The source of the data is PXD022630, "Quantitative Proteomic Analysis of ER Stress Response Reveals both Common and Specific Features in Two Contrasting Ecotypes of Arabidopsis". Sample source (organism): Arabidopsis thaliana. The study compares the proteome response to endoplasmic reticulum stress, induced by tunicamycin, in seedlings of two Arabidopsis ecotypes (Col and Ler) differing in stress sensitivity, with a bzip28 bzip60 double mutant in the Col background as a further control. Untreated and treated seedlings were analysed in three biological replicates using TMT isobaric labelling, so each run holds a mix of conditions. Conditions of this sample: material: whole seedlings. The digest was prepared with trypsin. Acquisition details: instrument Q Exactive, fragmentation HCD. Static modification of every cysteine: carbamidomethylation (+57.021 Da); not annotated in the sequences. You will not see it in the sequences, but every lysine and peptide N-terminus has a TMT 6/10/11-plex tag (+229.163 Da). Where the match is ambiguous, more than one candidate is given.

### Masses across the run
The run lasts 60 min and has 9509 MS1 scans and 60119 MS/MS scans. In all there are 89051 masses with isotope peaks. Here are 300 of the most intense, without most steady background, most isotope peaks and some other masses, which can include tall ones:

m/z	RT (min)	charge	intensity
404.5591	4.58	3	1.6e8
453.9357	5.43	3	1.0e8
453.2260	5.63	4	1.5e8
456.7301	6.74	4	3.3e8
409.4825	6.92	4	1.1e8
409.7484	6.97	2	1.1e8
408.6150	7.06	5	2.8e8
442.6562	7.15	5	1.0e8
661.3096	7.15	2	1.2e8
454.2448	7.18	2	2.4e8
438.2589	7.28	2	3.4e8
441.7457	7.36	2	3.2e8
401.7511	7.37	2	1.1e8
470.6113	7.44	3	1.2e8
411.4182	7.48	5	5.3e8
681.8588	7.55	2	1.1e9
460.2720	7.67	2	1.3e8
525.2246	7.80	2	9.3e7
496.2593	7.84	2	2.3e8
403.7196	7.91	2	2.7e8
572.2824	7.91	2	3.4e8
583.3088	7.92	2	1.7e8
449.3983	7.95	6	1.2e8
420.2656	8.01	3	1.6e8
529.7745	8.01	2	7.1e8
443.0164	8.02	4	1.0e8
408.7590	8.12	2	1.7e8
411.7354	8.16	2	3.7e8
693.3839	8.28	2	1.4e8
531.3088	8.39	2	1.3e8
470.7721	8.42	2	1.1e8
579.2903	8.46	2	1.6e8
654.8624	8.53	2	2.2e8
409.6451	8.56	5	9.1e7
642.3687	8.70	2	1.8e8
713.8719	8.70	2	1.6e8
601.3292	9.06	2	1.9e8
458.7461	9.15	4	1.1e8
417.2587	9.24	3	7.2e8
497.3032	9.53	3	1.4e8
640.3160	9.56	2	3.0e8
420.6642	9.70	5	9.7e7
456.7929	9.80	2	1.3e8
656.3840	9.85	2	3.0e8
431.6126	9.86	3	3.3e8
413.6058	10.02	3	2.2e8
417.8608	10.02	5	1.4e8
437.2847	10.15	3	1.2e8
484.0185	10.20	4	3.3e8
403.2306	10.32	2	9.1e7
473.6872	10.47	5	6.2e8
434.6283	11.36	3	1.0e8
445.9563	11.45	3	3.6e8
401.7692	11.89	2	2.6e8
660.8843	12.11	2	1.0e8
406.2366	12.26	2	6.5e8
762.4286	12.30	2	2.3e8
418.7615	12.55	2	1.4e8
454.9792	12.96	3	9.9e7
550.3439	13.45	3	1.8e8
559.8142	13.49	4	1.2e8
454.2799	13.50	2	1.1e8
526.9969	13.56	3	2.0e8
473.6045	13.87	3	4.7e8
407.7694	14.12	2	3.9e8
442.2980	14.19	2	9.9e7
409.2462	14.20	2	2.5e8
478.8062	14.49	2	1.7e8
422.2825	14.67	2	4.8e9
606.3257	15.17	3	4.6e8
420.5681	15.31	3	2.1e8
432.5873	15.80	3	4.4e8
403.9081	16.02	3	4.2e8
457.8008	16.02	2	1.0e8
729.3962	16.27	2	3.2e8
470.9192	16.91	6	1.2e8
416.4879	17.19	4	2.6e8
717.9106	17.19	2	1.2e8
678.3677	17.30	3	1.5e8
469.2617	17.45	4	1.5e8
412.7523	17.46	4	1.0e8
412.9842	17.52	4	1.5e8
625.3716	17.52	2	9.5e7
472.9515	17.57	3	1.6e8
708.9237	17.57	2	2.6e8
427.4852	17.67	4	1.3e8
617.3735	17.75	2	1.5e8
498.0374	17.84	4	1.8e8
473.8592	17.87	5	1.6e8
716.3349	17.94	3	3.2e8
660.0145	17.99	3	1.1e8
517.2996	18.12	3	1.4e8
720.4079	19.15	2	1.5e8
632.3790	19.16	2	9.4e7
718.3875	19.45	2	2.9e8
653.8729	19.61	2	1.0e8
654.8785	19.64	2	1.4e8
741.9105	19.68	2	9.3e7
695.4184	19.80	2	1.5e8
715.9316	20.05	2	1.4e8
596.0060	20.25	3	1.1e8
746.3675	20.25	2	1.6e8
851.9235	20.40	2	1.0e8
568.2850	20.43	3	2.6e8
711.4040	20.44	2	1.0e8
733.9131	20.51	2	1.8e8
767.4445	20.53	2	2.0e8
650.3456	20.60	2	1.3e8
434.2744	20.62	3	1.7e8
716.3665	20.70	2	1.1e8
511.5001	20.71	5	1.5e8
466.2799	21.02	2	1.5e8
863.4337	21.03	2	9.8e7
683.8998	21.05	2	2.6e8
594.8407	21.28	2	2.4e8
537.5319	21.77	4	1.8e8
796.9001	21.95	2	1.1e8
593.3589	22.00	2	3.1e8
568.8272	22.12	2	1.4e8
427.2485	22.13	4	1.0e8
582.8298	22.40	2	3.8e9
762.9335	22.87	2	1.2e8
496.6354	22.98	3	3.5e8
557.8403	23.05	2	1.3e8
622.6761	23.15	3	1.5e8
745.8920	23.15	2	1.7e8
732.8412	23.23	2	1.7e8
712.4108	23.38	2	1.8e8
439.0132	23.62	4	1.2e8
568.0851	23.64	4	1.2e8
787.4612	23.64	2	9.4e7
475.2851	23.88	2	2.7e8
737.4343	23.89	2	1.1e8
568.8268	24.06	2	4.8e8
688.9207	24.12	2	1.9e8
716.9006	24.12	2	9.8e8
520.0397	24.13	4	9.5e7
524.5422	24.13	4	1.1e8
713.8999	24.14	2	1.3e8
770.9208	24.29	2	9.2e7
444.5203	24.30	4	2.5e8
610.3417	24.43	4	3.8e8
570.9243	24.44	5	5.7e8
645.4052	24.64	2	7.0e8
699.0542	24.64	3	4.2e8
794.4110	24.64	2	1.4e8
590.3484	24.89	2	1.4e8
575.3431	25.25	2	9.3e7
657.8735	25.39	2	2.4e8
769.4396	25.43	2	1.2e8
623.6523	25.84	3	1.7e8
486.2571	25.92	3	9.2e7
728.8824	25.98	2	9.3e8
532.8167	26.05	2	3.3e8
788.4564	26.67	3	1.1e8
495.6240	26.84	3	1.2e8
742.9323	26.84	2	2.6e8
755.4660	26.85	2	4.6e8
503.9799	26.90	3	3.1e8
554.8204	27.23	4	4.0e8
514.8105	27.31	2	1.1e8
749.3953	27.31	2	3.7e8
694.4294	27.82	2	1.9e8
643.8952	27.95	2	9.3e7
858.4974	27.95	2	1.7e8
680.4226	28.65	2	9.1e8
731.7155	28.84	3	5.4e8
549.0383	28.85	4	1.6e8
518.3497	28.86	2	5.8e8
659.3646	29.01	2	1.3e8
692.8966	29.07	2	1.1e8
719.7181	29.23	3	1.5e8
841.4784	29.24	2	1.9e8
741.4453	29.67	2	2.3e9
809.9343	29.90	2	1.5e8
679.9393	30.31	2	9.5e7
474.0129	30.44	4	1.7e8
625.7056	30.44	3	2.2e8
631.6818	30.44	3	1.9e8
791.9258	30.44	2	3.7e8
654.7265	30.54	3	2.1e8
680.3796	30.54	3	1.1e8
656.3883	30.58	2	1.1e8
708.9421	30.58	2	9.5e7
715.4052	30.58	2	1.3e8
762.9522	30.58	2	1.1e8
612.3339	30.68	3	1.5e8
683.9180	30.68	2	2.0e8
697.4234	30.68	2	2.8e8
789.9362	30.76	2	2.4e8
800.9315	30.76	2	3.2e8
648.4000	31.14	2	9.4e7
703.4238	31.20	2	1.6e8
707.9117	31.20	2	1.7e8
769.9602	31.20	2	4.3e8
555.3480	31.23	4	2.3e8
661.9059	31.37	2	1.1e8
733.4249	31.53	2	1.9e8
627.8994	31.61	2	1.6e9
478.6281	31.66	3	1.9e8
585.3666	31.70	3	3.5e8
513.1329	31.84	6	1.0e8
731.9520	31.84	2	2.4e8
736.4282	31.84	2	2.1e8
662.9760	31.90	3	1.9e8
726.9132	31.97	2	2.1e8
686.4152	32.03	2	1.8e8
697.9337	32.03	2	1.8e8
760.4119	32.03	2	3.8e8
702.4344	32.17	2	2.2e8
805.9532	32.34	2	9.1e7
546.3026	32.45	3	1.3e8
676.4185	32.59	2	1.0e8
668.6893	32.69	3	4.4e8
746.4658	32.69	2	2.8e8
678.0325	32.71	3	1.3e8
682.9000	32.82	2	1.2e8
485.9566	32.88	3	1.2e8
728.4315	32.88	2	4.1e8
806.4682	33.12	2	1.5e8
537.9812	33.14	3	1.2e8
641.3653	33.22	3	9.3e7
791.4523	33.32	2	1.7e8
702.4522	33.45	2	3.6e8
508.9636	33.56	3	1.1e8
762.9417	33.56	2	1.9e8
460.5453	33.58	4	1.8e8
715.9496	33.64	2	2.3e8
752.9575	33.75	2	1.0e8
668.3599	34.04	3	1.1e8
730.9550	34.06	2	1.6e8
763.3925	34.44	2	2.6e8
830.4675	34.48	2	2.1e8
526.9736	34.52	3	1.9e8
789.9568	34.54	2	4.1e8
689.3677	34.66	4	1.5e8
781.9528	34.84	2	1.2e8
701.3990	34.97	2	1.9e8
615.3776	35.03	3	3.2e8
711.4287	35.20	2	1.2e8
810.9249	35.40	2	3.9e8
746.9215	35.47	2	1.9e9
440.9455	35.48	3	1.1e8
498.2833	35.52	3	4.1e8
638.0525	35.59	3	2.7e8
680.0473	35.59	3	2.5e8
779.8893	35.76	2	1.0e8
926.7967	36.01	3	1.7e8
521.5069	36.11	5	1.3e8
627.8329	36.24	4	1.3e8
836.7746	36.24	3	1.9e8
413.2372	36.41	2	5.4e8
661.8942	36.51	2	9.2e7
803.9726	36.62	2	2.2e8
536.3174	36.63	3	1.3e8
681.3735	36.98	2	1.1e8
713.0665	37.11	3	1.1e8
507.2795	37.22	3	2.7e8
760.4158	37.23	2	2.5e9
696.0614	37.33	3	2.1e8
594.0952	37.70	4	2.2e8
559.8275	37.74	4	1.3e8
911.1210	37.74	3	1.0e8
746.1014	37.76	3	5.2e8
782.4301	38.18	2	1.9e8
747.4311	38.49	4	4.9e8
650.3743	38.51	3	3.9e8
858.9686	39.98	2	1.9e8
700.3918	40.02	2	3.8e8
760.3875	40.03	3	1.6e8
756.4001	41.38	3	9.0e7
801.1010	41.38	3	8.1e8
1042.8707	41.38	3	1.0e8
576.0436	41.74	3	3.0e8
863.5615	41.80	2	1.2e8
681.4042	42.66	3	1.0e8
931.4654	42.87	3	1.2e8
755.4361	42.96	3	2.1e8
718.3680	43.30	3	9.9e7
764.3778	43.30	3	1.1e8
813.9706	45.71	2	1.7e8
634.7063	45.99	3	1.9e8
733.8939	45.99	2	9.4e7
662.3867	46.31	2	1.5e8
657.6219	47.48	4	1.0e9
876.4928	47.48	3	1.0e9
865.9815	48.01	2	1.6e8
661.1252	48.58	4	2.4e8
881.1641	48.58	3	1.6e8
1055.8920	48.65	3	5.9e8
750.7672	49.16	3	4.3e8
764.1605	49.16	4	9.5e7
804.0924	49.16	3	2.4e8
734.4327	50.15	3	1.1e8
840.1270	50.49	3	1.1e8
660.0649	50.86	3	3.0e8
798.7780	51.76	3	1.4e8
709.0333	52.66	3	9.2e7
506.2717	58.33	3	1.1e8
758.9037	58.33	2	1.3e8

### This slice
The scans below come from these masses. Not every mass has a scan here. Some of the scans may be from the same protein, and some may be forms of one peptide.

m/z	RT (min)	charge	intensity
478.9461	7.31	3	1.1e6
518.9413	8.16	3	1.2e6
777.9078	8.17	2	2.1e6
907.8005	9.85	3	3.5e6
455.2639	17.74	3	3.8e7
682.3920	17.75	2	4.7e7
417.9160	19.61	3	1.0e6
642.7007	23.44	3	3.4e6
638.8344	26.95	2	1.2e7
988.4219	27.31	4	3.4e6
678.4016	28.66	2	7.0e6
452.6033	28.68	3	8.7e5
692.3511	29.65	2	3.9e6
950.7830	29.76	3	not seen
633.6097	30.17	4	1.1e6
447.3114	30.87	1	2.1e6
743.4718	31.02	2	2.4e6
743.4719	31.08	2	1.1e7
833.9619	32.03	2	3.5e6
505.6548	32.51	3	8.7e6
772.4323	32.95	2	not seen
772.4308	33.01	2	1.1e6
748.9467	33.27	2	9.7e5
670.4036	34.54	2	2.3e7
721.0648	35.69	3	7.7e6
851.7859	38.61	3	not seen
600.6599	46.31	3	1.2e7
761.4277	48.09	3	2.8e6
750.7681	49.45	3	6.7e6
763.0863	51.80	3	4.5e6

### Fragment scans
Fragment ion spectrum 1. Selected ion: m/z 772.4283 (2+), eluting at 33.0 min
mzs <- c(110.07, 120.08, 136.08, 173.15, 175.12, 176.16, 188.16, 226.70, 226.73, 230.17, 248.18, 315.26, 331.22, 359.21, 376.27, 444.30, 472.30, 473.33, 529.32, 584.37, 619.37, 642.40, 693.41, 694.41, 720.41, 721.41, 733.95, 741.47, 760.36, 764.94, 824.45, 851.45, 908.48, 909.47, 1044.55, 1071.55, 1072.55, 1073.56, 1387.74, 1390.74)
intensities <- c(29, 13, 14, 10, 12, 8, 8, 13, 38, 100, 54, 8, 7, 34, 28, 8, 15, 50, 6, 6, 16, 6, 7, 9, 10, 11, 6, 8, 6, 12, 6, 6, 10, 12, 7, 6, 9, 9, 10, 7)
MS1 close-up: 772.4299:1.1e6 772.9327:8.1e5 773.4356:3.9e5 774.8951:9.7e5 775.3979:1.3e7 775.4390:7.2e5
Candidate: EIFTMGYPK, probability 0.99
Source protein: Conserved oligomeric Golgi complex subunit 5 (COG5, Q9C9V9)
Identified fragments: 120.08 (imm. F); 136.08 (imm. Y); 230.17 (tag ion); 331.22 (a1); 359.21 (b1); 376.27 (y1); 444.30 (a2); 472.30 (b2); 473.33 (y2); 619.37 (b3); 693.41 (y4); 720.41 (b4); 824.45 (y5); 851.45 (b5); 908.48 (b6); 909.47 (b6 iso1); 1071.55 (b7)

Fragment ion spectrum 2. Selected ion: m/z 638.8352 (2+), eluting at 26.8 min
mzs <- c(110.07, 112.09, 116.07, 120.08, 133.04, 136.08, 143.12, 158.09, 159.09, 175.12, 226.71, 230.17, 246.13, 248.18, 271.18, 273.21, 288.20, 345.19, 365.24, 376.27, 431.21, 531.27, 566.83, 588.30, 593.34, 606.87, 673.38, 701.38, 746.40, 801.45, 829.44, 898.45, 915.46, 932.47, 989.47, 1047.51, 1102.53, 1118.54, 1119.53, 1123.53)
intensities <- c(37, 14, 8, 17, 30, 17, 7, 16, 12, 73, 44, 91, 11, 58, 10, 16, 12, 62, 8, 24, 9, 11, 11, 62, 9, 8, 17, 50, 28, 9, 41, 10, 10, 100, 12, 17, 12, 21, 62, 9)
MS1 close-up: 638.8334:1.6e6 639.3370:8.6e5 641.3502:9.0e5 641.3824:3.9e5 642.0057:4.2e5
Candidate: DWGLQCLR, probability 0.99
Source protein: hypothetical protein (AT9943_LOCUS16861, A0A7G2F177)
Identified fragments: 112.09 (imm. R-17); 133.04 (imm. C(cam)); 158.09 (y1-17); 159.09 (imm. W); 175.12 (y1); 230.17 (tag ion); 271.18 (y2-17); 288.20 (y2); 345.19 (b1); 431.21 (y3-17); 531.27 (b2); 588.30 (b3); 673.38 (a4); 701.38 (b4); 746.40 (y6); 801.45 (a5); 829.44 (b5); 932.47 (y7); 989.47 (b6)

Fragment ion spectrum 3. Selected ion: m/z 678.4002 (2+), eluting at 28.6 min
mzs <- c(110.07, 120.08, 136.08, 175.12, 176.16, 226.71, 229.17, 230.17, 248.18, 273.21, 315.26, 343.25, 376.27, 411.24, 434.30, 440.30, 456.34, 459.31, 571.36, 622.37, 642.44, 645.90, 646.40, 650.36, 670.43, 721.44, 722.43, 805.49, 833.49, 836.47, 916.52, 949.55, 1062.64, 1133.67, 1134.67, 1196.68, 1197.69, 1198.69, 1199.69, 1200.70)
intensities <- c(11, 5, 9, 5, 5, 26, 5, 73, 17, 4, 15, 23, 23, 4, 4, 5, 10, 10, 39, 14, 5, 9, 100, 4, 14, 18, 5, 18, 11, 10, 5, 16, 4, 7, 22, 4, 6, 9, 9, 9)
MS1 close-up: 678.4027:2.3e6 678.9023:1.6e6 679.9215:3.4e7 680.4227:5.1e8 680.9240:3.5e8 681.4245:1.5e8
Candidate: LIDVYM[Oxidation]K, probability 0.99
Source protein: Ribosome-recycling factor, chloroplastic (RRF, Q9M1X0)
Identified fragments: 136.08 (imm. Y); 230.17 (tag ion); 315.26 (a1); 343.25 (b1); 376.27 (y1); 456.34 (b2); 459.31 (y2-64); 571.36 (b3); 622.37 (y3-64); 642.44 (a4); 646.40 (precursor-64^2); 670.43 (b4); 721.44 (y4-64); 722.43 (y4-64 iso1); 805.49 (a5); 833.49 (b5); 836.47 (y5-64); 949.55 (y6-64)

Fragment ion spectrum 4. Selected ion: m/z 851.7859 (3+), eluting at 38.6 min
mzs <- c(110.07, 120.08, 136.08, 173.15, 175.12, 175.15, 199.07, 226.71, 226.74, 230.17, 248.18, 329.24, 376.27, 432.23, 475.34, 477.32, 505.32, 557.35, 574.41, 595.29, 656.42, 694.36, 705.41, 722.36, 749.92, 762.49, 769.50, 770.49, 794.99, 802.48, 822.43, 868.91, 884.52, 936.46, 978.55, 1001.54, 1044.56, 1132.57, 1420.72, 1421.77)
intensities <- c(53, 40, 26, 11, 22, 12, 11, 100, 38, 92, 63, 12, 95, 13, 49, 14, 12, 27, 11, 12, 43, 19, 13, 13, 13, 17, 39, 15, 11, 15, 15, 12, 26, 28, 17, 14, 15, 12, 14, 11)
Candidate: VLDVIDCTGSGDIDTSTVVK isolated at M+1, probability 0.99
Source protein: Tripeptidyl-peptidase 2 (TPP2, F4JVN6)
Identified fragments: 230.17 (tag ion); 329.24 (b1); 376.27 (y1); 475.34 (y2); 557.35 (b3); 574.41 (y3); 656.42 (b4); 762.49 (y5); 769.50 (b5); 770.49 (b5 iso1); 884.52 (b6); 978.55 (y7); 1044.56 (b7)

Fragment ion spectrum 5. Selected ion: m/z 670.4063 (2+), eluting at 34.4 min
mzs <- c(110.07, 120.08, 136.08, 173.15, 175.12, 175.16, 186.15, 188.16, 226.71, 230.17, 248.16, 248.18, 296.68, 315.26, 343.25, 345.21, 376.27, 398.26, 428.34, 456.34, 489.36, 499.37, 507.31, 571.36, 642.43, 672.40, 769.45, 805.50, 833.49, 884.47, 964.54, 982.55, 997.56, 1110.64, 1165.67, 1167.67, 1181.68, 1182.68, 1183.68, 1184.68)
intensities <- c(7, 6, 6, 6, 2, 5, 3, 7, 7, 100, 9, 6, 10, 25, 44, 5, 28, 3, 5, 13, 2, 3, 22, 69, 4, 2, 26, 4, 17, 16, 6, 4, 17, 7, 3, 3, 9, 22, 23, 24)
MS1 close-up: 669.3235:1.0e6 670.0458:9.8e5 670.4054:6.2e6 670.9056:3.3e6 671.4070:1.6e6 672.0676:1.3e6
Against scan 3, this peptide measures about 15.99 Da lighter. The peaks in common include that scan's b1, b2, b3, b5 and y1.
Candidate: LIDVYMK, probability 0.99
Source protein: Ribosome-recycling factor, chloroplastic (RRF, Q9M1X0)
Identified fragments: 136.08 (imm. Y); 230.17 (tag ion); 315.26 (a1); 343.25 (b1); 376.27 (y1); 428.34 (a2); 456.34 (b2); 507.31 (y2); 571.36 (b3); 769.45 (y4); 805.50 (a5); 833.49 (b5); 884.47 (y5); 964.54 (b6); 997.56 (y6)

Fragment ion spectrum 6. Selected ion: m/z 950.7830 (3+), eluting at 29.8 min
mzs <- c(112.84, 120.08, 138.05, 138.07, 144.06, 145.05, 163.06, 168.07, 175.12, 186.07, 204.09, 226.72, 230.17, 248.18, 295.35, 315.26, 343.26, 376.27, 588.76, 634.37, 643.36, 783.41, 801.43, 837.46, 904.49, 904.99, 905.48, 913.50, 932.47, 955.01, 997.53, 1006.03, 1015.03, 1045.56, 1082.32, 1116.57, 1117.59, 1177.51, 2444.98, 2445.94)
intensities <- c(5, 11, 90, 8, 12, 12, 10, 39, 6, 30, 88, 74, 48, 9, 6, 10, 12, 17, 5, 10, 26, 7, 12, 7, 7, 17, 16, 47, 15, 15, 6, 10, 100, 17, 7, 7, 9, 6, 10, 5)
Candidate: not identified

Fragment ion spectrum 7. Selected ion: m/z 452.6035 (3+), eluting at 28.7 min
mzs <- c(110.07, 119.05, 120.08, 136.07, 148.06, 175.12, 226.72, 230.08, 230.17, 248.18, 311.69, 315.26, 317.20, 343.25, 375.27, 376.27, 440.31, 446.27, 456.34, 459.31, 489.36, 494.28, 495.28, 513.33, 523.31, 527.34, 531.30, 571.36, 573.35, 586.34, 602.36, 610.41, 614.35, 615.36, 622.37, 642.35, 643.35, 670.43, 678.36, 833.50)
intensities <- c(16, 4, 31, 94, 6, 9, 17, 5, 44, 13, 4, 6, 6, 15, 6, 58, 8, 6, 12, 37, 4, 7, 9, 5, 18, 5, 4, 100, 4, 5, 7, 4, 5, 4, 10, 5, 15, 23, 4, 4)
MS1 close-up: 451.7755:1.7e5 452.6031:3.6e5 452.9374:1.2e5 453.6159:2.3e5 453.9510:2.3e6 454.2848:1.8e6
The same neutral mass as scan 3, at another charge and at about the same time. Shared peaks include scan 3's b1, b2, b3, b4, b5 and y1.
Candidate: LIDVYM[Oxidation]K, probability 0.99
Source protein: Ribosome-recycling factor, chloroplastic (RRF, Q9M1X0)
Identified fragments: 136.07 (imm. Y); 230.17 (tag ion); 315.26 (a1); 343.25 (b1); 376.27 (y1); 456.34 (b2); 459.31 (y2-64); 523.31 (y2); 571.36 (b3); 622.37 (y3-64); 670.43 (b4); 833.50 (b5)

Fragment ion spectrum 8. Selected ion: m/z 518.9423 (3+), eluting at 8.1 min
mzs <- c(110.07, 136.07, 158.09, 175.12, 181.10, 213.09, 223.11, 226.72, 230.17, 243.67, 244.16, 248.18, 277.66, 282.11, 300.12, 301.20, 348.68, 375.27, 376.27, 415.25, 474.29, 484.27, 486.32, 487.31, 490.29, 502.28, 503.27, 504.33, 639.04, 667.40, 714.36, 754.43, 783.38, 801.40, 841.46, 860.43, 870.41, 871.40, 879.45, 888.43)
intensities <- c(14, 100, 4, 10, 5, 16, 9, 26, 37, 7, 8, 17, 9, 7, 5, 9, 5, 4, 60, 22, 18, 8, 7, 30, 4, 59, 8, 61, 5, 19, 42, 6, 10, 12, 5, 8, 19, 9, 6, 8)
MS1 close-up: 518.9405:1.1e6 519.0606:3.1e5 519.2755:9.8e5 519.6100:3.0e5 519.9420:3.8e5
Candidate: ANSPDSSYQK, probability 0.99
Source protein: Nuclear pore complex protein NUP1 (NUP1, Q9CAF4)
Identified fragments: 136.07 (imm. Y); 213.09 (int. PD); 230.17 (tag ion); 244.16 (y2-17^2); 282.11 (int. SPD-18); 300.12 (int. SPD); 301.20 (b1); 376.27 (y1); 415.25 (b2); 474.29 (a3); 484.27 (b3-18); 486.32 (y2-18); 487.31 (y2-17); 502.28 (b3); 504.33 (y2); 667.40 (y3); 714.36 (b5); 754.43 (y4); 783.38 (b6-18); 801.40 (b6); 841.46 (y5); 860.43 (a7); 870.41 (b7-18); 871.40 (b7-17); 888.43 (b7)

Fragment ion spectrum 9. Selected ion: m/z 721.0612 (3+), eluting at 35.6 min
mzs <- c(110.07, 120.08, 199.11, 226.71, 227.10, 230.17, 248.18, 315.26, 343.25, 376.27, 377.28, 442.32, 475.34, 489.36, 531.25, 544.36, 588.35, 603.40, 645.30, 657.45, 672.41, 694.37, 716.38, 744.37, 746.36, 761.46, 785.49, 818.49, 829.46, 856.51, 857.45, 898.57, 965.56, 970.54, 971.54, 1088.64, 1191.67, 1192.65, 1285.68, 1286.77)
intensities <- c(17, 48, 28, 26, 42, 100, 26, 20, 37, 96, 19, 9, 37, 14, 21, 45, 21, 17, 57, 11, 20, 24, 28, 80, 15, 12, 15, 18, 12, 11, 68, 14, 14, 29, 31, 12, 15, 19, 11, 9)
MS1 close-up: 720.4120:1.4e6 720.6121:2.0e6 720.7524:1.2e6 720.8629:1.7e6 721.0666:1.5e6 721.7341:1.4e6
Candidate: EGDNVLLPEFGGTQVK, probability 0.90
Source protein: Protein groES (T26J12.12, O49306)
Identified fragments: 120.08 (imm. F); 199.11 (int. PE-28); 227.10 (int. PE); 230.17 (tag ion); 376.27 (y1); 377.28 (y1 iso1); 475.34 (y2); 531.25 (b3); 603.40 (y3); 645.30 (b4); 716.38 (a5); 744.37 (b5); 761.46 (y5); 818.49 (y6); 829.46 (a6); 857.45 (b6); 965.56 (y7); 970.54 (b7); 971.54 (b7 iso1); 1191.67 (y9)

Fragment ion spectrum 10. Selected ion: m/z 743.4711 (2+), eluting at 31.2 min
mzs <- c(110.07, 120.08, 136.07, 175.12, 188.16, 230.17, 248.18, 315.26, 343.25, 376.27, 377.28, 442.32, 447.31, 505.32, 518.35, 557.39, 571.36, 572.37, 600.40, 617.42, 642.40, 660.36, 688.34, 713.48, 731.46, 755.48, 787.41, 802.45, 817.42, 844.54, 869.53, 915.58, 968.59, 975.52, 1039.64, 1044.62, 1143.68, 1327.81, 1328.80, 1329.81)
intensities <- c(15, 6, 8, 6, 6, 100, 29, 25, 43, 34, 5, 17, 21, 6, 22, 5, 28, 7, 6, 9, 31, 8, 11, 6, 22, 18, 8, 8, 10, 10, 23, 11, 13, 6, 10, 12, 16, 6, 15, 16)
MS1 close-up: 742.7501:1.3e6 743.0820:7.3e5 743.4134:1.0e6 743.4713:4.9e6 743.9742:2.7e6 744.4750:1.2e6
Candidate: IVEAINVAAK, probability 0.99
Source protein: hypothetical protein (AT9943_LOCUS16861, A0A7G2F177)
Identified fragments: 230.17 (tag ion); 315.26 (a1); 343.25 (b1); 376.27 (y1); 377.28 (y1 iso1); 442.32 (b2); 447.31 (y2); 518.35 (y3); 571.36 (b3); 572.37 (b3 iso1); 617.42 (y4); 642.40 (b4); 731.46 (y5); 755.48 (b5); 844.54 (y6); 869.53 (b6); 915.58 (y7); 968.59 (b7); 1044.62 (y8); 1143.68 (y9)

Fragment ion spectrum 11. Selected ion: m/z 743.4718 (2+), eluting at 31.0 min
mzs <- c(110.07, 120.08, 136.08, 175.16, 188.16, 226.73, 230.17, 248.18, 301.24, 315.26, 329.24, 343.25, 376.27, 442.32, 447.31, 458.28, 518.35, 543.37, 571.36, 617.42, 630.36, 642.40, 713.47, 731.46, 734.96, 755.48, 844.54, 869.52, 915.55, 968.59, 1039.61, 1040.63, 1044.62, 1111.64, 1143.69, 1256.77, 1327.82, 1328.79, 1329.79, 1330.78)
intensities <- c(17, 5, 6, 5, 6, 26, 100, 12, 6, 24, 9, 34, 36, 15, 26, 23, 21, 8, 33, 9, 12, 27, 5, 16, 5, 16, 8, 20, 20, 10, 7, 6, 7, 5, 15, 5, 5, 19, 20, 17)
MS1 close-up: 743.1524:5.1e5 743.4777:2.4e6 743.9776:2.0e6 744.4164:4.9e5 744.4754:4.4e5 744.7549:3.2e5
Same precursor as scan 10 and at about the same time. Recurring here: that scan's y1, y2, y3, y4, y5, y6, y8 and y9.
Candidate: IVEAINVAAK, probability 0.99
Source protein: hypothetical protein (AT9943_LOCUS16861, A0A7G2F177)
Identified fragments: 230.17 (tag ion); 315.26 (a1); 343.25 (b1); 376.27 (y1); 442.32 (b2); 447.31 (y2); 518.35 (y3); 543.37 (a3); 571.36 (b3); 617.42 (y4); 642.40 (b4); 731.46 (y5); 734.96 (precursor-17^2); 755.48 (b5); 844.54 (y6); 869.52 (b6); 968.59 (b7); 1044.62 (y8); 1143.69 (y9)

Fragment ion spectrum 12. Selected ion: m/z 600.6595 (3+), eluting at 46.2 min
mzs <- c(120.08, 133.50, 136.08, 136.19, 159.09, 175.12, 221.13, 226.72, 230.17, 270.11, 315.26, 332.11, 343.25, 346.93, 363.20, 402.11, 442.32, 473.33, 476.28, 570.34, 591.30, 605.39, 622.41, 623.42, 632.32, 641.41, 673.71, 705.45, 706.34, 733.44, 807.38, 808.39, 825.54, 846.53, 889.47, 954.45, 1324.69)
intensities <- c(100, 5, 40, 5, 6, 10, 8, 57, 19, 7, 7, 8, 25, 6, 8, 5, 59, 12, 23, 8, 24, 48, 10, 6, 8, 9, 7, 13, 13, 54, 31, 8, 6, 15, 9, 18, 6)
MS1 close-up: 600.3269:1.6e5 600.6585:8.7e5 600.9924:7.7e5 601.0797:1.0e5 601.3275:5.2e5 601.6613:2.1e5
Candidate: LVYQLFTDDLTSR, probability 0.99
Source protein: Tripeptidyl-peptidase 2 (TPP2, F4JVN6)
Identified fragments: 120.08 (imm. F); 136.08 (imm. Y); 175.12 (y1); 230.17 (tag ion); 315.26 (a1); 332.11 (int. TDD); 343.25 (b1); 363.20 (y3); 442.32 (b2); 476.28 (y4); 591.30 (y5); 605.39 (b3); 705.45 (a4); 706.34 (y6); 733.44 (b4); 807.38 (y7); 808.39 (y7 iso1); 846.53 (b5); 954.45 (y8); 1324.69 (b9)

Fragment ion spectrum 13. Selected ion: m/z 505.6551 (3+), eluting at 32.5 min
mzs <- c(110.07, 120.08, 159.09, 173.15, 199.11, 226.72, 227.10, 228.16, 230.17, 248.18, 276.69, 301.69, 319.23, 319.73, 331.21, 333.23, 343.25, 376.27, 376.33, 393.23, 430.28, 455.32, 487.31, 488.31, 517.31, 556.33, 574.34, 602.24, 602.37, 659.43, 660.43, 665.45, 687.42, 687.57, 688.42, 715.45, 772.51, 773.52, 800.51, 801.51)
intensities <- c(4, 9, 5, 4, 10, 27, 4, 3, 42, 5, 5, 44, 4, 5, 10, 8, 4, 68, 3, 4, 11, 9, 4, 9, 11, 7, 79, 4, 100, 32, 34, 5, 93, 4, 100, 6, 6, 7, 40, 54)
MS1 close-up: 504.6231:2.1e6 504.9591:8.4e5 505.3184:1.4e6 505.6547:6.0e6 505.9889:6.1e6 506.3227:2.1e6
Candidate: TVSGILLPEK, probability 0.99
Source protein: Protein groES (T26J12.12, O49306)
Identified fragments: 199.11 (int. PE-28); 227.10 (int. PE); 230.17 (tag ion); 301.69 (y3^2); 331.21 (b1); 376.27 (y1); 430.28 (b2); 487.31 (y2-18); 517.31 (b3); 556.33 (b4-18); 574.34 (b4); 602.37 (y3); 659.43 (a5); 687.42 (b5); 715.45 (y4); 772.51 (a6); 800.51 (b6)

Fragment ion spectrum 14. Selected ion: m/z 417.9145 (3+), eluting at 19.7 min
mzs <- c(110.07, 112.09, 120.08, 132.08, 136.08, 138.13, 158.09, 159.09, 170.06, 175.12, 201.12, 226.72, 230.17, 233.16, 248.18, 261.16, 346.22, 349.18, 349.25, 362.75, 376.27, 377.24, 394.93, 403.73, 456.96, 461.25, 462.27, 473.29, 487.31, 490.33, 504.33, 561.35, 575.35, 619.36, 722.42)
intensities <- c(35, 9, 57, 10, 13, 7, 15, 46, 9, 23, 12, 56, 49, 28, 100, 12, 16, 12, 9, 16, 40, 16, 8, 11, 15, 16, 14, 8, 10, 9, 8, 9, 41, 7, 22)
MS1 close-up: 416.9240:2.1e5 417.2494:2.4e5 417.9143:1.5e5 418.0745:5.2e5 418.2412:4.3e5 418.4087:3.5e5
Candidate: unknown

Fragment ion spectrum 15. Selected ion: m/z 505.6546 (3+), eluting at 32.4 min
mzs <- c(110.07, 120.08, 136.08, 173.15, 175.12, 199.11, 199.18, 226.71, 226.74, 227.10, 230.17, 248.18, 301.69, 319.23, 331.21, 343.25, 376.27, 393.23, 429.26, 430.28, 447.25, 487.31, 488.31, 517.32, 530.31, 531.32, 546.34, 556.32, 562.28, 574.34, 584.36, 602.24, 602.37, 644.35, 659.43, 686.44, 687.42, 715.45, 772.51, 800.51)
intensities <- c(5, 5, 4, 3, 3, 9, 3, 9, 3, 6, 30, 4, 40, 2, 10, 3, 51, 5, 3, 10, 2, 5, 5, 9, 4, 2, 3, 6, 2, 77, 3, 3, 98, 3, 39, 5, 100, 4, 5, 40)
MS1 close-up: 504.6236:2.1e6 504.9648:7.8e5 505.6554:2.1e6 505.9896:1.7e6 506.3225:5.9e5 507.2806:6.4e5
The same precursor as scan 13 and at about the same time. Shared peaks include that scan's b3, b4, b5, b6, y1, y3, y3^2 and y4.
Candidate: TVSGILLPEK, probability 0.99
Source protein: Protein groES (T26J12.12, O49306)
Identified fragments: 199.11 (int. PE-28); 227.10 (int. PE); 230.17 (tag ion); 301.69 (y3^2); 331.21 (b1); 376.27 (y1); 430.28 (b2); 487.31 (y2-18); 517.32 (b3); 546.34 (a4); 556.32 (b4-18); 574.34 (b4); 584.36 (y3-18); 602.37 (y3); 659.43 (a5); 687.42 (b5); 715.45 (y4); 772.51 (a6); 800.51 (b6)

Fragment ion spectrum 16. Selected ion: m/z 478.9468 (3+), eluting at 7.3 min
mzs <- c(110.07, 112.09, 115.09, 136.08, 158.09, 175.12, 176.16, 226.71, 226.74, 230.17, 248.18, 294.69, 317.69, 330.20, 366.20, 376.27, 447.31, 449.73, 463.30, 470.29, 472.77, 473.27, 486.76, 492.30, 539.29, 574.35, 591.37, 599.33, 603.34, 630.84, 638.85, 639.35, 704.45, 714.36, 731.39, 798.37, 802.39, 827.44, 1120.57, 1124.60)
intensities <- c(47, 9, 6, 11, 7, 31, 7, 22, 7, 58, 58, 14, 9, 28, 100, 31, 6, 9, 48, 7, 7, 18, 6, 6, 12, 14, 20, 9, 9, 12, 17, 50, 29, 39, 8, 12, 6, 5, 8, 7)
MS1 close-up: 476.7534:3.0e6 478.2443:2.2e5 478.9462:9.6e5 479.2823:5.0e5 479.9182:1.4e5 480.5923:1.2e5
Candidate: TREDLQSK, probability 0.99
Source protein: Tripeptidyl-peptidase 2 (TPP2, F4JVN6)
Identified fragments: 112.09 (imm. R-17); 230.17 (tag ion); 366.20 (b4^2); 376.27 (y1); 463.30 (y2); 470.29 (b2-17); 473.27 (precursor-17^3); 486.76 (b6^2); 574.35 (y3-17); 591.37 (y3); 599.33 (b3-17); 704.45 (y4); 714.36 (b4-17); 731.39 (b4); 827.44 (b5-17)

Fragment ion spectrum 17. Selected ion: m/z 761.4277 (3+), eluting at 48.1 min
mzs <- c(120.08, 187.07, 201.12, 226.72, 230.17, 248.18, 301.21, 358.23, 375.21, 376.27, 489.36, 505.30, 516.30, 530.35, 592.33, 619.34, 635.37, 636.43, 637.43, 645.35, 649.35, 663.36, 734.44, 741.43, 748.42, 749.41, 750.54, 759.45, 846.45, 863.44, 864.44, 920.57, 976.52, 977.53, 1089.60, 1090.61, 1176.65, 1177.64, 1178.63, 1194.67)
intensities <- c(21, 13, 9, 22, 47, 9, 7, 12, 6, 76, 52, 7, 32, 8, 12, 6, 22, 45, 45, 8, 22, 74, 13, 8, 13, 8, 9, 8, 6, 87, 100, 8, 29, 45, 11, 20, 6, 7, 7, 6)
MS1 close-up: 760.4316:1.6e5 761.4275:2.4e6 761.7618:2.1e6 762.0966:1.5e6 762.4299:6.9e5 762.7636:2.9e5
Candidate: QFSGVDILSGEGNLFIK, probability 0.99
Source protein: Aha1 domain-containing protein (MEC18.18, Q9LHL7)
Identified fragments: 120.08 (imm. F); 187.07 (int. GE); 201.12 (int. LS); 230.17 (tag ion); 358.23 (b1); 376.27 (y1); 489.36 (y2); 505.30 (b2); 516.30 (y7-18^2); 592.33 (b3); 636.43 (y3); 649.35 (b4); 748.42 (b5); 749.41 (b5 iso1); 863.44 (b6); 920.57 (y6); 976.52 (b7); 1089.60 (b8); 1176.65 (b9); 1177.64 (b9 iso1); 1178.63 (b9 iso2)

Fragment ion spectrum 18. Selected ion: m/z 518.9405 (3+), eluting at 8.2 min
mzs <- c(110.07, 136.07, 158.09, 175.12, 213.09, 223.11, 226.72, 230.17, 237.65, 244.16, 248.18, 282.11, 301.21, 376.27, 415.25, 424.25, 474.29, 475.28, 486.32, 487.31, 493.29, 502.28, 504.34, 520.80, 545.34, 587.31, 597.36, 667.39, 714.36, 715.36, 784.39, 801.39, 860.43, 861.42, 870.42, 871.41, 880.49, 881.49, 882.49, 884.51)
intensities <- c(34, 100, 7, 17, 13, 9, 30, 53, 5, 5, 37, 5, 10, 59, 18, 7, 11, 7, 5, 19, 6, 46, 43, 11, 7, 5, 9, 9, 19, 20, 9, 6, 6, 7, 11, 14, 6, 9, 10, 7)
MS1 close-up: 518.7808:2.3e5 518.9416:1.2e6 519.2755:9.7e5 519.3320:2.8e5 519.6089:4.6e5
The same precursor as scan 8 and at about the same time. Recurring here: that scan's b1, b2, b3, b5, b6, y1, y2 and y3.
Candidate: ANSPDSSYQK, probability 0.99
Source protein: Nuclear pore complex protein NUP1 (NUP1, Q9CAF4)
Identified fragments: 136.07 (imm. Y); 213.09 (int. PD); 230.17 (tag ion); 244.16 (y2-17^2); 301.21 (b1); 376.27 (y1); 415.25 (b2); 474.29 (a3); 486.32 (y2-18); 487.31 (y2-17); 502.28 (b3); 504.34 (y2); 667.39 (y3); 714.36 (b5); 801.39 (b6); 870.42 (b7-18)

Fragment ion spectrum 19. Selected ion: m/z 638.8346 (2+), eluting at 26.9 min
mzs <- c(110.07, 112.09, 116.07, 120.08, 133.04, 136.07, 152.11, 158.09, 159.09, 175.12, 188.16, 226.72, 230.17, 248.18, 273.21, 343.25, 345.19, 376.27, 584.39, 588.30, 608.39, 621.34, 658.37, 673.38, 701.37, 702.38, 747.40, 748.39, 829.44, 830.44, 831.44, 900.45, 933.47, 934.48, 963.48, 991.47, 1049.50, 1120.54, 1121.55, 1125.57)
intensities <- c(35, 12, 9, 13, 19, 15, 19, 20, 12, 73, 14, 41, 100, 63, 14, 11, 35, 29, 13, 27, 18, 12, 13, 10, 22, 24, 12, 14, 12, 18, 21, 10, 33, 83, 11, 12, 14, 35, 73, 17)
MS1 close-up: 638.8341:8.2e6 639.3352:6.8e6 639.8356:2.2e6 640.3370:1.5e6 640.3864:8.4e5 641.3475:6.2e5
The same precursor as scan 2 and at about the same time. Recurring here: scan 2's b1, b3, b4, b5 and y1.
Candidate: DWGLQCLR, probability 0.99
Source protein: hypothetical protein (AT9943_LOCUS16861, A0A7G2F177)
Identified fragments: 112.09 (imm. R-17); 133.04 (imm. C(cam)); 158.09 (y1-17); 159.09 (imm. W); 175.12 (y1); 230.17 (tag ion); 345.19 (b1); 588.30 (b3); 673.38 (a4); 701.37 (b4); 829.44 (b5)

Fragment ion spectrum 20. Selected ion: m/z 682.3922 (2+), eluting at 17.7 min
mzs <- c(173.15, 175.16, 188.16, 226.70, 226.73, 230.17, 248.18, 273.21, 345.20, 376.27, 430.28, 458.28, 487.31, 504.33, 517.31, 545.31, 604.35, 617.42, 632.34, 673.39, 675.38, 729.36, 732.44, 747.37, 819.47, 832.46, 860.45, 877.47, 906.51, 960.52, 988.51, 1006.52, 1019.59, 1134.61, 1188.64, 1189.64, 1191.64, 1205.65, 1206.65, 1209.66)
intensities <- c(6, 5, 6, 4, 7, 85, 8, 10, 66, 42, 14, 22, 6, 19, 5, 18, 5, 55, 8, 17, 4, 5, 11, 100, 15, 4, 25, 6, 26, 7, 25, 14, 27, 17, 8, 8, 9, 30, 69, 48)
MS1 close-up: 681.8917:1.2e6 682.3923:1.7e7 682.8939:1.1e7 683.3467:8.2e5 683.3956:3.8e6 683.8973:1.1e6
Candidate: DLSSDLQK, probability 0.99
Source protein: Ribosome-recycling factor, chloroplastic (RRF, Q9M1X0)
Identified fragments: 230.17 (tag ion); 345.20 (b1); 376.27 (y1); 430.28 (a2); 458.28 (b2); 487.31 (y2-17); 504.33 (y2); 517.31 (a3); 545.31 (b3); 604.35 (a4); 617.42 (y3); 632.34 (b4); 673.39 (precursor-18^2); 729.36 (b5-18); 732.44 (y4); 747.37 (b5); 819.47 (y5); 832.46 (a6); 860.45 (b6); 906.51 (y6); 960.52 (a7); 988.51 (b7); 1019.59 (y7)

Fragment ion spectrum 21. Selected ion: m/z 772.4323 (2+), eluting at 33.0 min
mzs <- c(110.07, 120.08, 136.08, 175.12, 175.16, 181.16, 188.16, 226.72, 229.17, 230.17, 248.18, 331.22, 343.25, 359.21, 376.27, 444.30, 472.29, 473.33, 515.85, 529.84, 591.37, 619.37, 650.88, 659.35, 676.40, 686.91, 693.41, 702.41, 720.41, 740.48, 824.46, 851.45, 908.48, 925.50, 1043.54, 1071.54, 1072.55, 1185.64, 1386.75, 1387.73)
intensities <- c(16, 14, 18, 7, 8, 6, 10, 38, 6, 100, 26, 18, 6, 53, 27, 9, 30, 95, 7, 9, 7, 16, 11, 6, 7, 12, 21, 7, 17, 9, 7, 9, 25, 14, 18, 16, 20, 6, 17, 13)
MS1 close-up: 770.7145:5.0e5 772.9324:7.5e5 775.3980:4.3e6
The same precursor as scan 1 and at about the same time. The peaks in common include scan 1's b4, b5, b6, b7, y1, y2, y4 and y5.
Candidate: EIFTMGYPK, probability 0.99
Source protein: Conserved oligomeric Golgi complex subunit 5 (COG5, Q9C9V9)
Identified fragments: 120.08 (imm. F); 136.08 (imm. Y); 230.17 (tag ion); 331.22 (a1); 359.21 (b1); 376.27 (y1); 444.30 (a2); 472.29 (b2); 473.33 (y2); 591.37 (a3); 619.37 (b3); 693.41 (y4); 702.41 (b4-18); 720.41 (b4); 824.46 (y5); 851.45 (b5); 908.48 (b6); 925.50 (y6); 1043.54 (a7); 1071.54 (b7); 1072.55 (y7); 1185.64 (y8)

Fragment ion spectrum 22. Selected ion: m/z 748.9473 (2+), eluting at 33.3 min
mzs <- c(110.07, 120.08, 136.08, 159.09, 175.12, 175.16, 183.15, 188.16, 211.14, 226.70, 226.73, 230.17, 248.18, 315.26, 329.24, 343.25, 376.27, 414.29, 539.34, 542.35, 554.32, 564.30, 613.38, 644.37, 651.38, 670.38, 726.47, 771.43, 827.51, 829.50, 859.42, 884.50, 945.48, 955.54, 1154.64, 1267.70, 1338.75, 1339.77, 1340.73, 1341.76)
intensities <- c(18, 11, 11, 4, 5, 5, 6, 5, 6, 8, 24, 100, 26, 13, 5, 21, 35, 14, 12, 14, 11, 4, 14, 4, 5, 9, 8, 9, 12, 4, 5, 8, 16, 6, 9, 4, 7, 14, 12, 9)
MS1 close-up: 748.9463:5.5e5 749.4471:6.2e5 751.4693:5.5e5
Candidate: IAQALTMYK, probability 0.99
Source protein: hypothetical protein (AT9943_LOCUS16861, A0A7G2F177)
Identified fragments: 136.08 (imm. Y); 230.17 (tag ion); 315.26 (a1); 343.25 (b1); 376.27 (y1); 414.29 (b2); 539.34 (y2); 542.35 (b3); 613.38 (b4); 670.38 (y3); 726.47 (b5); 771.43 (y4); 827.51 (b6); 884.50 (y5); 955.54 (y6); 1154.64 (y8)

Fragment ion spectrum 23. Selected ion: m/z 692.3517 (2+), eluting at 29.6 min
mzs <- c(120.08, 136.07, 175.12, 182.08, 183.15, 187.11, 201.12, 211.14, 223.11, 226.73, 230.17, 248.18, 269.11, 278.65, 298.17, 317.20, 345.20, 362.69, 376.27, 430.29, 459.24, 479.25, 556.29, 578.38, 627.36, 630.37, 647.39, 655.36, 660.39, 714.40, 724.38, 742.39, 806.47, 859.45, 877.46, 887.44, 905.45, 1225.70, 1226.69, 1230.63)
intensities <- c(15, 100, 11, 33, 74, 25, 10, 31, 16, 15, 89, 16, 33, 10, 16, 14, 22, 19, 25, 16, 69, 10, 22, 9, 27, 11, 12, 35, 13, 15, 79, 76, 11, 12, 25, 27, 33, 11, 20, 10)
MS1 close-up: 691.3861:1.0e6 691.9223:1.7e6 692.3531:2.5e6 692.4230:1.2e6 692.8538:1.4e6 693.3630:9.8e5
Candidate: DNPVSYPISY, probability 0.99
Source protein: Tripeptidyl-peptidase 2 (TPP2, F4JVN6)
Identified fragments: 136.07 (imm. Y); 182.08 (y1); 183.15 (int. PI-28); 187.11 (int. VS); 201.12 (int. IS); 211.14 (int. PI); 230.17 (tag ion); 269.11 (y2); 298.17 (int. PIS); 317.20 (a1); 345.20 (b1); 459.24 (b2); 479.25 (y4); 556.29 (b3); 627.36 (a4); 655.36 (b4); 714.40 (a5); 724.38 (b5-18); 742.39 (b5); 877.46 (a6); 887.44 (b6-18); 905.45 (b6)

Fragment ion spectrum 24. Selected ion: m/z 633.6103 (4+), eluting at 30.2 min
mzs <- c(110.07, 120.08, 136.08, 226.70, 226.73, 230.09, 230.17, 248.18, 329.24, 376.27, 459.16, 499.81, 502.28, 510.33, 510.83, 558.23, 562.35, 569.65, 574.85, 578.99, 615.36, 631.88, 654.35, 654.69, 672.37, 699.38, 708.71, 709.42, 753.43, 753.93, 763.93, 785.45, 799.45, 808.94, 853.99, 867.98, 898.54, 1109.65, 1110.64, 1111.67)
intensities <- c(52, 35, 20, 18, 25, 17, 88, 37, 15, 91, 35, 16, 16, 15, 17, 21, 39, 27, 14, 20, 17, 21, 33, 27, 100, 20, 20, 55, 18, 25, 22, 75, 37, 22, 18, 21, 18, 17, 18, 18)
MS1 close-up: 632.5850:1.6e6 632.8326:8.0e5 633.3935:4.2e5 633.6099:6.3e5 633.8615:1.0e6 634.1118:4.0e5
Candidate: VLDDLIQNENETANKK, probability 0.99
Source protein: Tripeptidyl-peptidase 2 (TPP2, F4JVN6)
Identified fragments: 230.17 (tag ion); 329.24 (b1); 376.27 (y1); 510.33 (y5^2); 510.83 (y5^2 iso1); 574.85 (y6^2); 631.88 (y7^2); 672.37 (b4); 753.43 (y9^2); 753.93 (y9^2 iso1); 785.45 (b5); 808.94 (y10-17^2); 898.54 (b6)

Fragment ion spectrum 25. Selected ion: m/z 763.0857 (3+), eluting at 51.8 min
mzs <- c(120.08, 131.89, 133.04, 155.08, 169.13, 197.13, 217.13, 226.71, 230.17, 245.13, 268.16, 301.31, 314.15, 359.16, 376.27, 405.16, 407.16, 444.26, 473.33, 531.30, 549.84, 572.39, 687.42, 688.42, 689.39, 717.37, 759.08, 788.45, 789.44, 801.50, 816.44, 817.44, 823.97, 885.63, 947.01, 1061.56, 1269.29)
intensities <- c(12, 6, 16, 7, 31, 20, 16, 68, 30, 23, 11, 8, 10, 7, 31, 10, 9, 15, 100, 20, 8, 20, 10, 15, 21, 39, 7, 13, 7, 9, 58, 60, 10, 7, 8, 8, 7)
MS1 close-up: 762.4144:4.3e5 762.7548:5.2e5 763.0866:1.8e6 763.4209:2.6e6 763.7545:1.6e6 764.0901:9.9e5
Candidate: VDSWVPFCPVALDVPK, probability 0.99
Source protein: RNA ligase/cyclic nucleotide phosphodiesterase family protein (At5g40190, A0A654G6I9)
Identified fragments: 120.08 (imm. F); 133.04 (imm. C(cam)); 169.13 (int. VP-28); 197.13 (int. VP); 217.13 (int. PF-28); 230.17 (tag ion); 245.13 (int. PF); 268.16 (int. PVA); 376.27 (y1); 405.16 (int. PFC); 444.26 (b2); 473.33 (y2); 531.30 (b3); 572.39 (y3); 687.42 (y4); 717.37 (b4); 788.45 (a5); 816.44 (b5); 817.44 (b5 iso1)

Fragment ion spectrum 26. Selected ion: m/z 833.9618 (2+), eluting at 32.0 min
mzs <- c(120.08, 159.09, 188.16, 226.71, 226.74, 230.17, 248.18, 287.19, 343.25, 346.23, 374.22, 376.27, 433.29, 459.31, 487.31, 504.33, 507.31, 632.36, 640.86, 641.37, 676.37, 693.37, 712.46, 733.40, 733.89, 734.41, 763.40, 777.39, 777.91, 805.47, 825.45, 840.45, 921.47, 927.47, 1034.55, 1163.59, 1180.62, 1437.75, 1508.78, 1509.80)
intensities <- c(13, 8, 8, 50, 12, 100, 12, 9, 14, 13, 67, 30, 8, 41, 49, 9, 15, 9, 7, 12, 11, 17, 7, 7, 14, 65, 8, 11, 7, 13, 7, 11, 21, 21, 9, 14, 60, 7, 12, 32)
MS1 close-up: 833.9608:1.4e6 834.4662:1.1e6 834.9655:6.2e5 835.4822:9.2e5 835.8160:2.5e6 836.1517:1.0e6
Candidate: GSIPGVSFGEMK, probability 0.99
Source protein: F28N24.25 protein (F28N24.25, Q9LP34)
Identified fragments: 120.08 (imm. F); 230.17 (tag ion); 287.19 (b1); 346.23 (a2); 374.22 (b2); 376.27 (y1); 459.31 (a3); 487.31 (b3); 507.31 (y2); 641.37 (b5); 693.37 (y4); 825.45 (precursor-17^2); 840.45 (y5); 927.47 (y6); 1163.59 (y9-17); 1180.62 (y9)

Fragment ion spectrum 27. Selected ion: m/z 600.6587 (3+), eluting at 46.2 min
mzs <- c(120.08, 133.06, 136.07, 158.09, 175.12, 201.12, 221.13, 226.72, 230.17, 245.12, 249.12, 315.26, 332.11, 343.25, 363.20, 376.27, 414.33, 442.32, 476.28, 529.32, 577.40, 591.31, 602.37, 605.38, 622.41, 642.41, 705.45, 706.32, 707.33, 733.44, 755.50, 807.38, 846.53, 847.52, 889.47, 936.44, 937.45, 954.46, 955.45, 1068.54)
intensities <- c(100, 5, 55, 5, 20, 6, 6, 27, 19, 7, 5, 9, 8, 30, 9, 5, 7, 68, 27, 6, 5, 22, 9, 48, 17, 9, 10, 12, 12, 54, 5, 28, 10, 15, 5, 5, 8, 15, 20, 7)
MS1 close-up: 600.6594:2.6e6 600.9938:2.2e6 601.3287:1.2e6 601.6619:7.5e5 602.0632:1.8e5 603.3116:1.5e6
Same precursor as scan 12 and at about the same time. The peaks in common include that scan's b4, b5, y1, y3, y4, y5, y7 and y8.
Candidate: LVYQLFTDDLTSR, probability 0.99
Source protein: Tripeptidyl-peptidase 2 (TPP2, F4JVN6)
Identified fragments: 120.08 (imm. F); 136.07 (imm. Y); 158.09 (y1-17); 175.12 (y1); 221.13 (int. FT-28); 230.17 (tag ion); 245.12 (y2-17); 249.12 (int. FT); 315.26 (a1); 332.11 (int. TDD); 343.25 (b1); 363.20 (y3); 414.33 (a2); 442.32 (b2); 476.28 (y4); 591.31 (y5); 605.38 (b3); 705.45 (a4); 733.44 (b4); 807.38 (y7); 846.53 (b5); 936.44 (y8-18); 954.46 (y8)

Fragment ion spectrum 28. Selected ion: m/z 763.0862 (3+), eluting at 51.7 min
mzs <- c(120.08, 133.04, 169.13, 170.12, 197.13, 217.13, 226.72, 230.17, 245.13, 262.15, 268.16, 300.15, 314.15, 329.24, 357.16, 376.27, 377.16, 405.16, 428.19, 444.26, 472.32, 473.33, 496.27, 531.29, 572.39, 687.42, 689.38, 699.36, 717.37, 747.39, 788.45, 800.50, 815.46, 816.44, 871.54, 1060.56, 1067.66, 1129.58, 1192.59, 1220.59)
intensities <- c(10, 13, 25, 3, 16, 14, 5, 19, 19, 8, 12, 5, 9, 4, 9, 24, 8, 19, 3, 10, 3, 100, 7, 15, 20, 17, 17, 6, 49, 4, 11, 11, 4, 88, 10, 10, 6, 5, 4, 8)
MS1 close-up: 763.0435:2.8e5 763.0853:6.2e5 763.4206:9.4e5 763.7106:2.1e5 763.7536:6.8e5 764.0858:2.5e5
Same precursor as scan 25 and at about the same time. The peaks in common include scan 25's b2, b3, b4, b5, y1, y2, y3 and y4.
Candidate: VDSWVPFCPVALDVPK, probability 0.99
Source protein: RNA ligase/cyclic nucleotide phosphodiesterase family protein (At5g40190, A0A654G6I9)
Identified fragments: 120.08 (imm. F); 133.04 (imm. C(cam)); 169.13 (int. VP-28); 197.13 (int. VP); 217.13 (int. PF-28); 230.17 (tag ion); 245.13 (int. PF); 268.16 (int. PVA); 300.15 (int. ALD); 329.24 (b1); 357.16 (int. CPV); 376.27 (y1); 405.16 (int. PFC); 428.19 (int. CPVA); 444.26 (b2); 473.33 (y2); 496.27 (int. PVALD); 531.29 (b3); 572.39 (y3); 687.42 (y4); 689.38 (a4); 699.36 (b4-18); 717.37 (b4); 788.45 (a5); 800.50 (y5); 816.44 (b5); 871.54 (y6); 1060.56 (b7); 1067.66 (y8); 1192.59 (a8); 1220.59 (b8)

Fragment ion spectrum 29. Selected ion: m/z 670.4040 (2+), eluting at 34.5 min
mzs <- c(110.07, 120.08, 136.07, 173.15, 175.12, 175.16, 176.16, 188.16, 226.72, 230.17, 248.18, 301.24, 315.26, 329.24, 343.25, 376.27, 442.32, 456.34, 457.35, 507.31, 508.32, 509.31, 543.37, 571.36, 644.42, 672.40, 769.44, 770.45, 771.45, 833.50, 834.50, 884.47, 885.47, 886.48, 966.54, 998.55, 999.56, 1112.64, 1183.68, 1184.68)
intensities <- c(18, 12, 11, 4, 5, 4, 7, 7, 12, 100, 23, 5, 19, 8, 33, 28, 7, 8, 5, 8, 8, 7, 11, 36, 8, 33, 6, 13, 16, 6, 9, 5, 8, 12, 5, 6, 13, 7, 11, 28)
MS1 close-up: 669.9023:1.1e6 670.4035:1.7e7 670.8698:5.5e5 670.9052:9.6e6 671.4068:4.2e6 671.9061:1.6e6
The same precursor as scan 5 and at about the same time. Shared peaks include that scan's b1, b2, b3, b5, y1, y2, y4 and y5.
Candidate: LIDVYMK, probability 0.99
Source protein: Ribosome-recycling factor, chloroplastic (RRF, Q9M1X0)
Identified fragments: 136.07 (imm. Y); 230.17 (tag ion); 315.26 (a1); 343.25 (b1); 376.27 (y1); 456.34 (b2); 507.31 (y2); 543.37 (a3); 571.36 (b3); 769.44 (y4); 833.50 (b5); 884.47 (y5)

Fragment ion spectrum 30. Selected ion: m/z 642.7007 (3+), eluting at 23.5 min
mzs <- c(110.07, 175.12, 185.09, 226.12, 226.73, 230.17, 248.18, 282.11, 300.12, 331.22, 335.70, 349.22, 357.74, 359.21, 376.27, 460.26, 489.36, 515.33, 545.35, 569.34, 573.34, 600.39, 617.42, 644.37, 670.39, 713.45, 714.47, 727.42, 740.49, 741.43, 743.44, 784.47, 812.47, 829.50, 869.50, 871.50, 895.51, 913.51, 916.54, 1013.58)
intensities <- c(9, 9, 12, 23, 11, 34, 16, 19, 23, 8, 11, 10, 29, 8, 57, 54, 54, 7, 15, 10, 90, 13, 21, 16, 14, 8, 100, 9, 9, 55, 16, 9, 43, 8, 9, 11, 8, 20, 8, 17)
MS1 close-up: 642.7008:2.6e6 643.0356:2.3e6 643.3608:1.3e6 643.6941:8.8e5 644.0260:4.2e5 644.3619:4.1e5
Candidate: TEIPAATPSDPQLK, probability 0.99
Source protein: Probable NADH dehydrogenase [ubiquinone] 1 alpha subcomplex subunit 5, mitochondrial (At5g52840, Q9FLX7)
Identified fragments: 185.09 (int. PS); 226.12 (int. PQ); 230.17 (tag ion); 282.11 (int. PSD-18); 300.12 (int. PSD); 331.22 (b1); 349.22 (y4-17^2); 357.74 (y4^2); 376.27 (y1); 460.26 (b2); 489.36 (y2); 545.35 (a3); 573.34 (b3); 600.39 (y3-17); 617.42 (y3); 670.39 (b4); 713.45 (a5); 714.47 (y4); 741.43 (b5); 784.47 (a6); 812.47 (b6); 829.50 (y5); 913.51 (b7); 1013.58 (y7)
Looks chimeric with: EPLTGTTQQVEIQVR, 3+, precursor 643.36. Ions: 175.12 (y1); 515.33 (y4); 569.34 (b3); 644.37 (y5); 727.42 (b5); 743.44 (y6); 871.50 (y7)

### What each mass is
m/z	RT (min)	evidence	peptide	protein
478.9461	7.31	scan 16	TREDLQSK	TPP2
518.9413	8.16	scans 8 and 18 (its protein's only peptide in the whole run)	ANSPDSSYQK	NUP1 (rests on one peptide)
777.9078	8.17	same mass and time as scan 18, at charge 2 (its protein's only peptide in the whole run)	ANSPDSSYQK	NUP1 (rests on one peptide)
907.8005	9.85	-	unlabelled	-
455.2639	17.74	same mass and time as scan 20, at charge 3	DLSSDLQK	RRF
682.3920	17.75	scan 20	DLSSDLQK	RRF
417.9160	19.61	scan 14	unlabelled	-
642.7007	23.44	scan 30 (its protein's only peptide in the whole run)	TEIPAATPSDPQLK	At5g52840 (rests on one peptide)
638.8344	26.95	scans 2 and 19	DWGLQCLR	hypothetical protein (A0A7G2F177)
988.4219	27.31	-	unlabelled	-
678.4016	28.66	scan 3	LIDVYM[Oxidation]K	RRF
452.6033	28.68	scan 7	LIDVYM[Oxidation]K	RRF
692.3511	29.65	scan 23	DNPVSYPISY	TPP2
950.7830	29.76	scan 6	unlabelled	-
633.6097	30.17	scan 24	VLDDLIQNENETANKK	TPP2
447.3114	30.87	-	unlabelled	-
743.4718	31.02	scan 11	IVEAINVAAK	hypothetical protein (A0A7G2F177)
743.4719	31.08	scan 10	IVEAINVAAK	hypothetical protein (A0A7G2F177)
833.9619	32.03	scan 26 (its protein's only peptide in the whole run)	GSIPGVSFGEMK	F28N24.25 (rests on one peptide)
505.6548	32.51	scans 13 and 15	TVSGILLPEK	T26J12.12
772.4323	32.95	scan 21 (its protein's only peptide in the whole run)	EIFTMGYPK	COG5 (rests on one peptide)
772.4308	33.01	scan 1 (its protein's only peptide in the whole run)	EIFTMGYPK	COG5 (rests on one peptide)
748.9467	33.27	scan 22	IAQALTMYK	hypothetical protein (A0A7G2F177)
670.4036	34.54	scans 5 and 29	LIDVYMK	RRF
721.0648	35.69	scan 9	EGDNVLLPEFGGTQVK	T26J12.12
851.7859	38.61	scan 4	VLDVIDCTGSGDIDTSTVVK isolated at M+1	TPP2
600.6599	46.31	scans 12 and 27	LVYQLFTDDLTSR	TPP2
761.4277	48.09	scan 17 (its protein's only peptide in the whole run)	QFSGVDILSGEGNLFIK	MEC18.18 (rests on one peptide)
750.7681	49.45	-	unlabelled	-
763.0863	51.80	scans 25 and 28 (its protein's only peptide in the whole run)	VDSWVPFCPVALDVPK	RNA ligase/cyclic nucleotide phosphodiesterase family protein (A0A654G6I9) (rests on one peptide)

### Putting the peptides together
- Scans 2, 10, 11, 19 and 22: 3 peptides of hypothetical protein (AT9943_LOCUS16861, A0A7G2F177). These scans cover residues 182-199 and 334-342 of its 589 residues.
- Scans 3, 5, 7, 20 and 29: 2 peptides of Ribosome-recycling factor, chloroplastic (RRF, Q9M1X0). These scans cover residues 245-259 of its 275 residues.
- Scans 4, 12, 16, 23, 24 and 27: 5 peptides of Tripeptidyl-peptidase 2 (TPP2, F4JVN6). These scans cover residues 165-184, 218-230, 272-279, 1108-1117 and 1329-1344 of its 1380 residues.
- Scans 9, 13 and 15: 2 peptides of Protein groES (T26J12.12, O49306). These scans cover residues 23-32 and 62-77 of its 102 residues.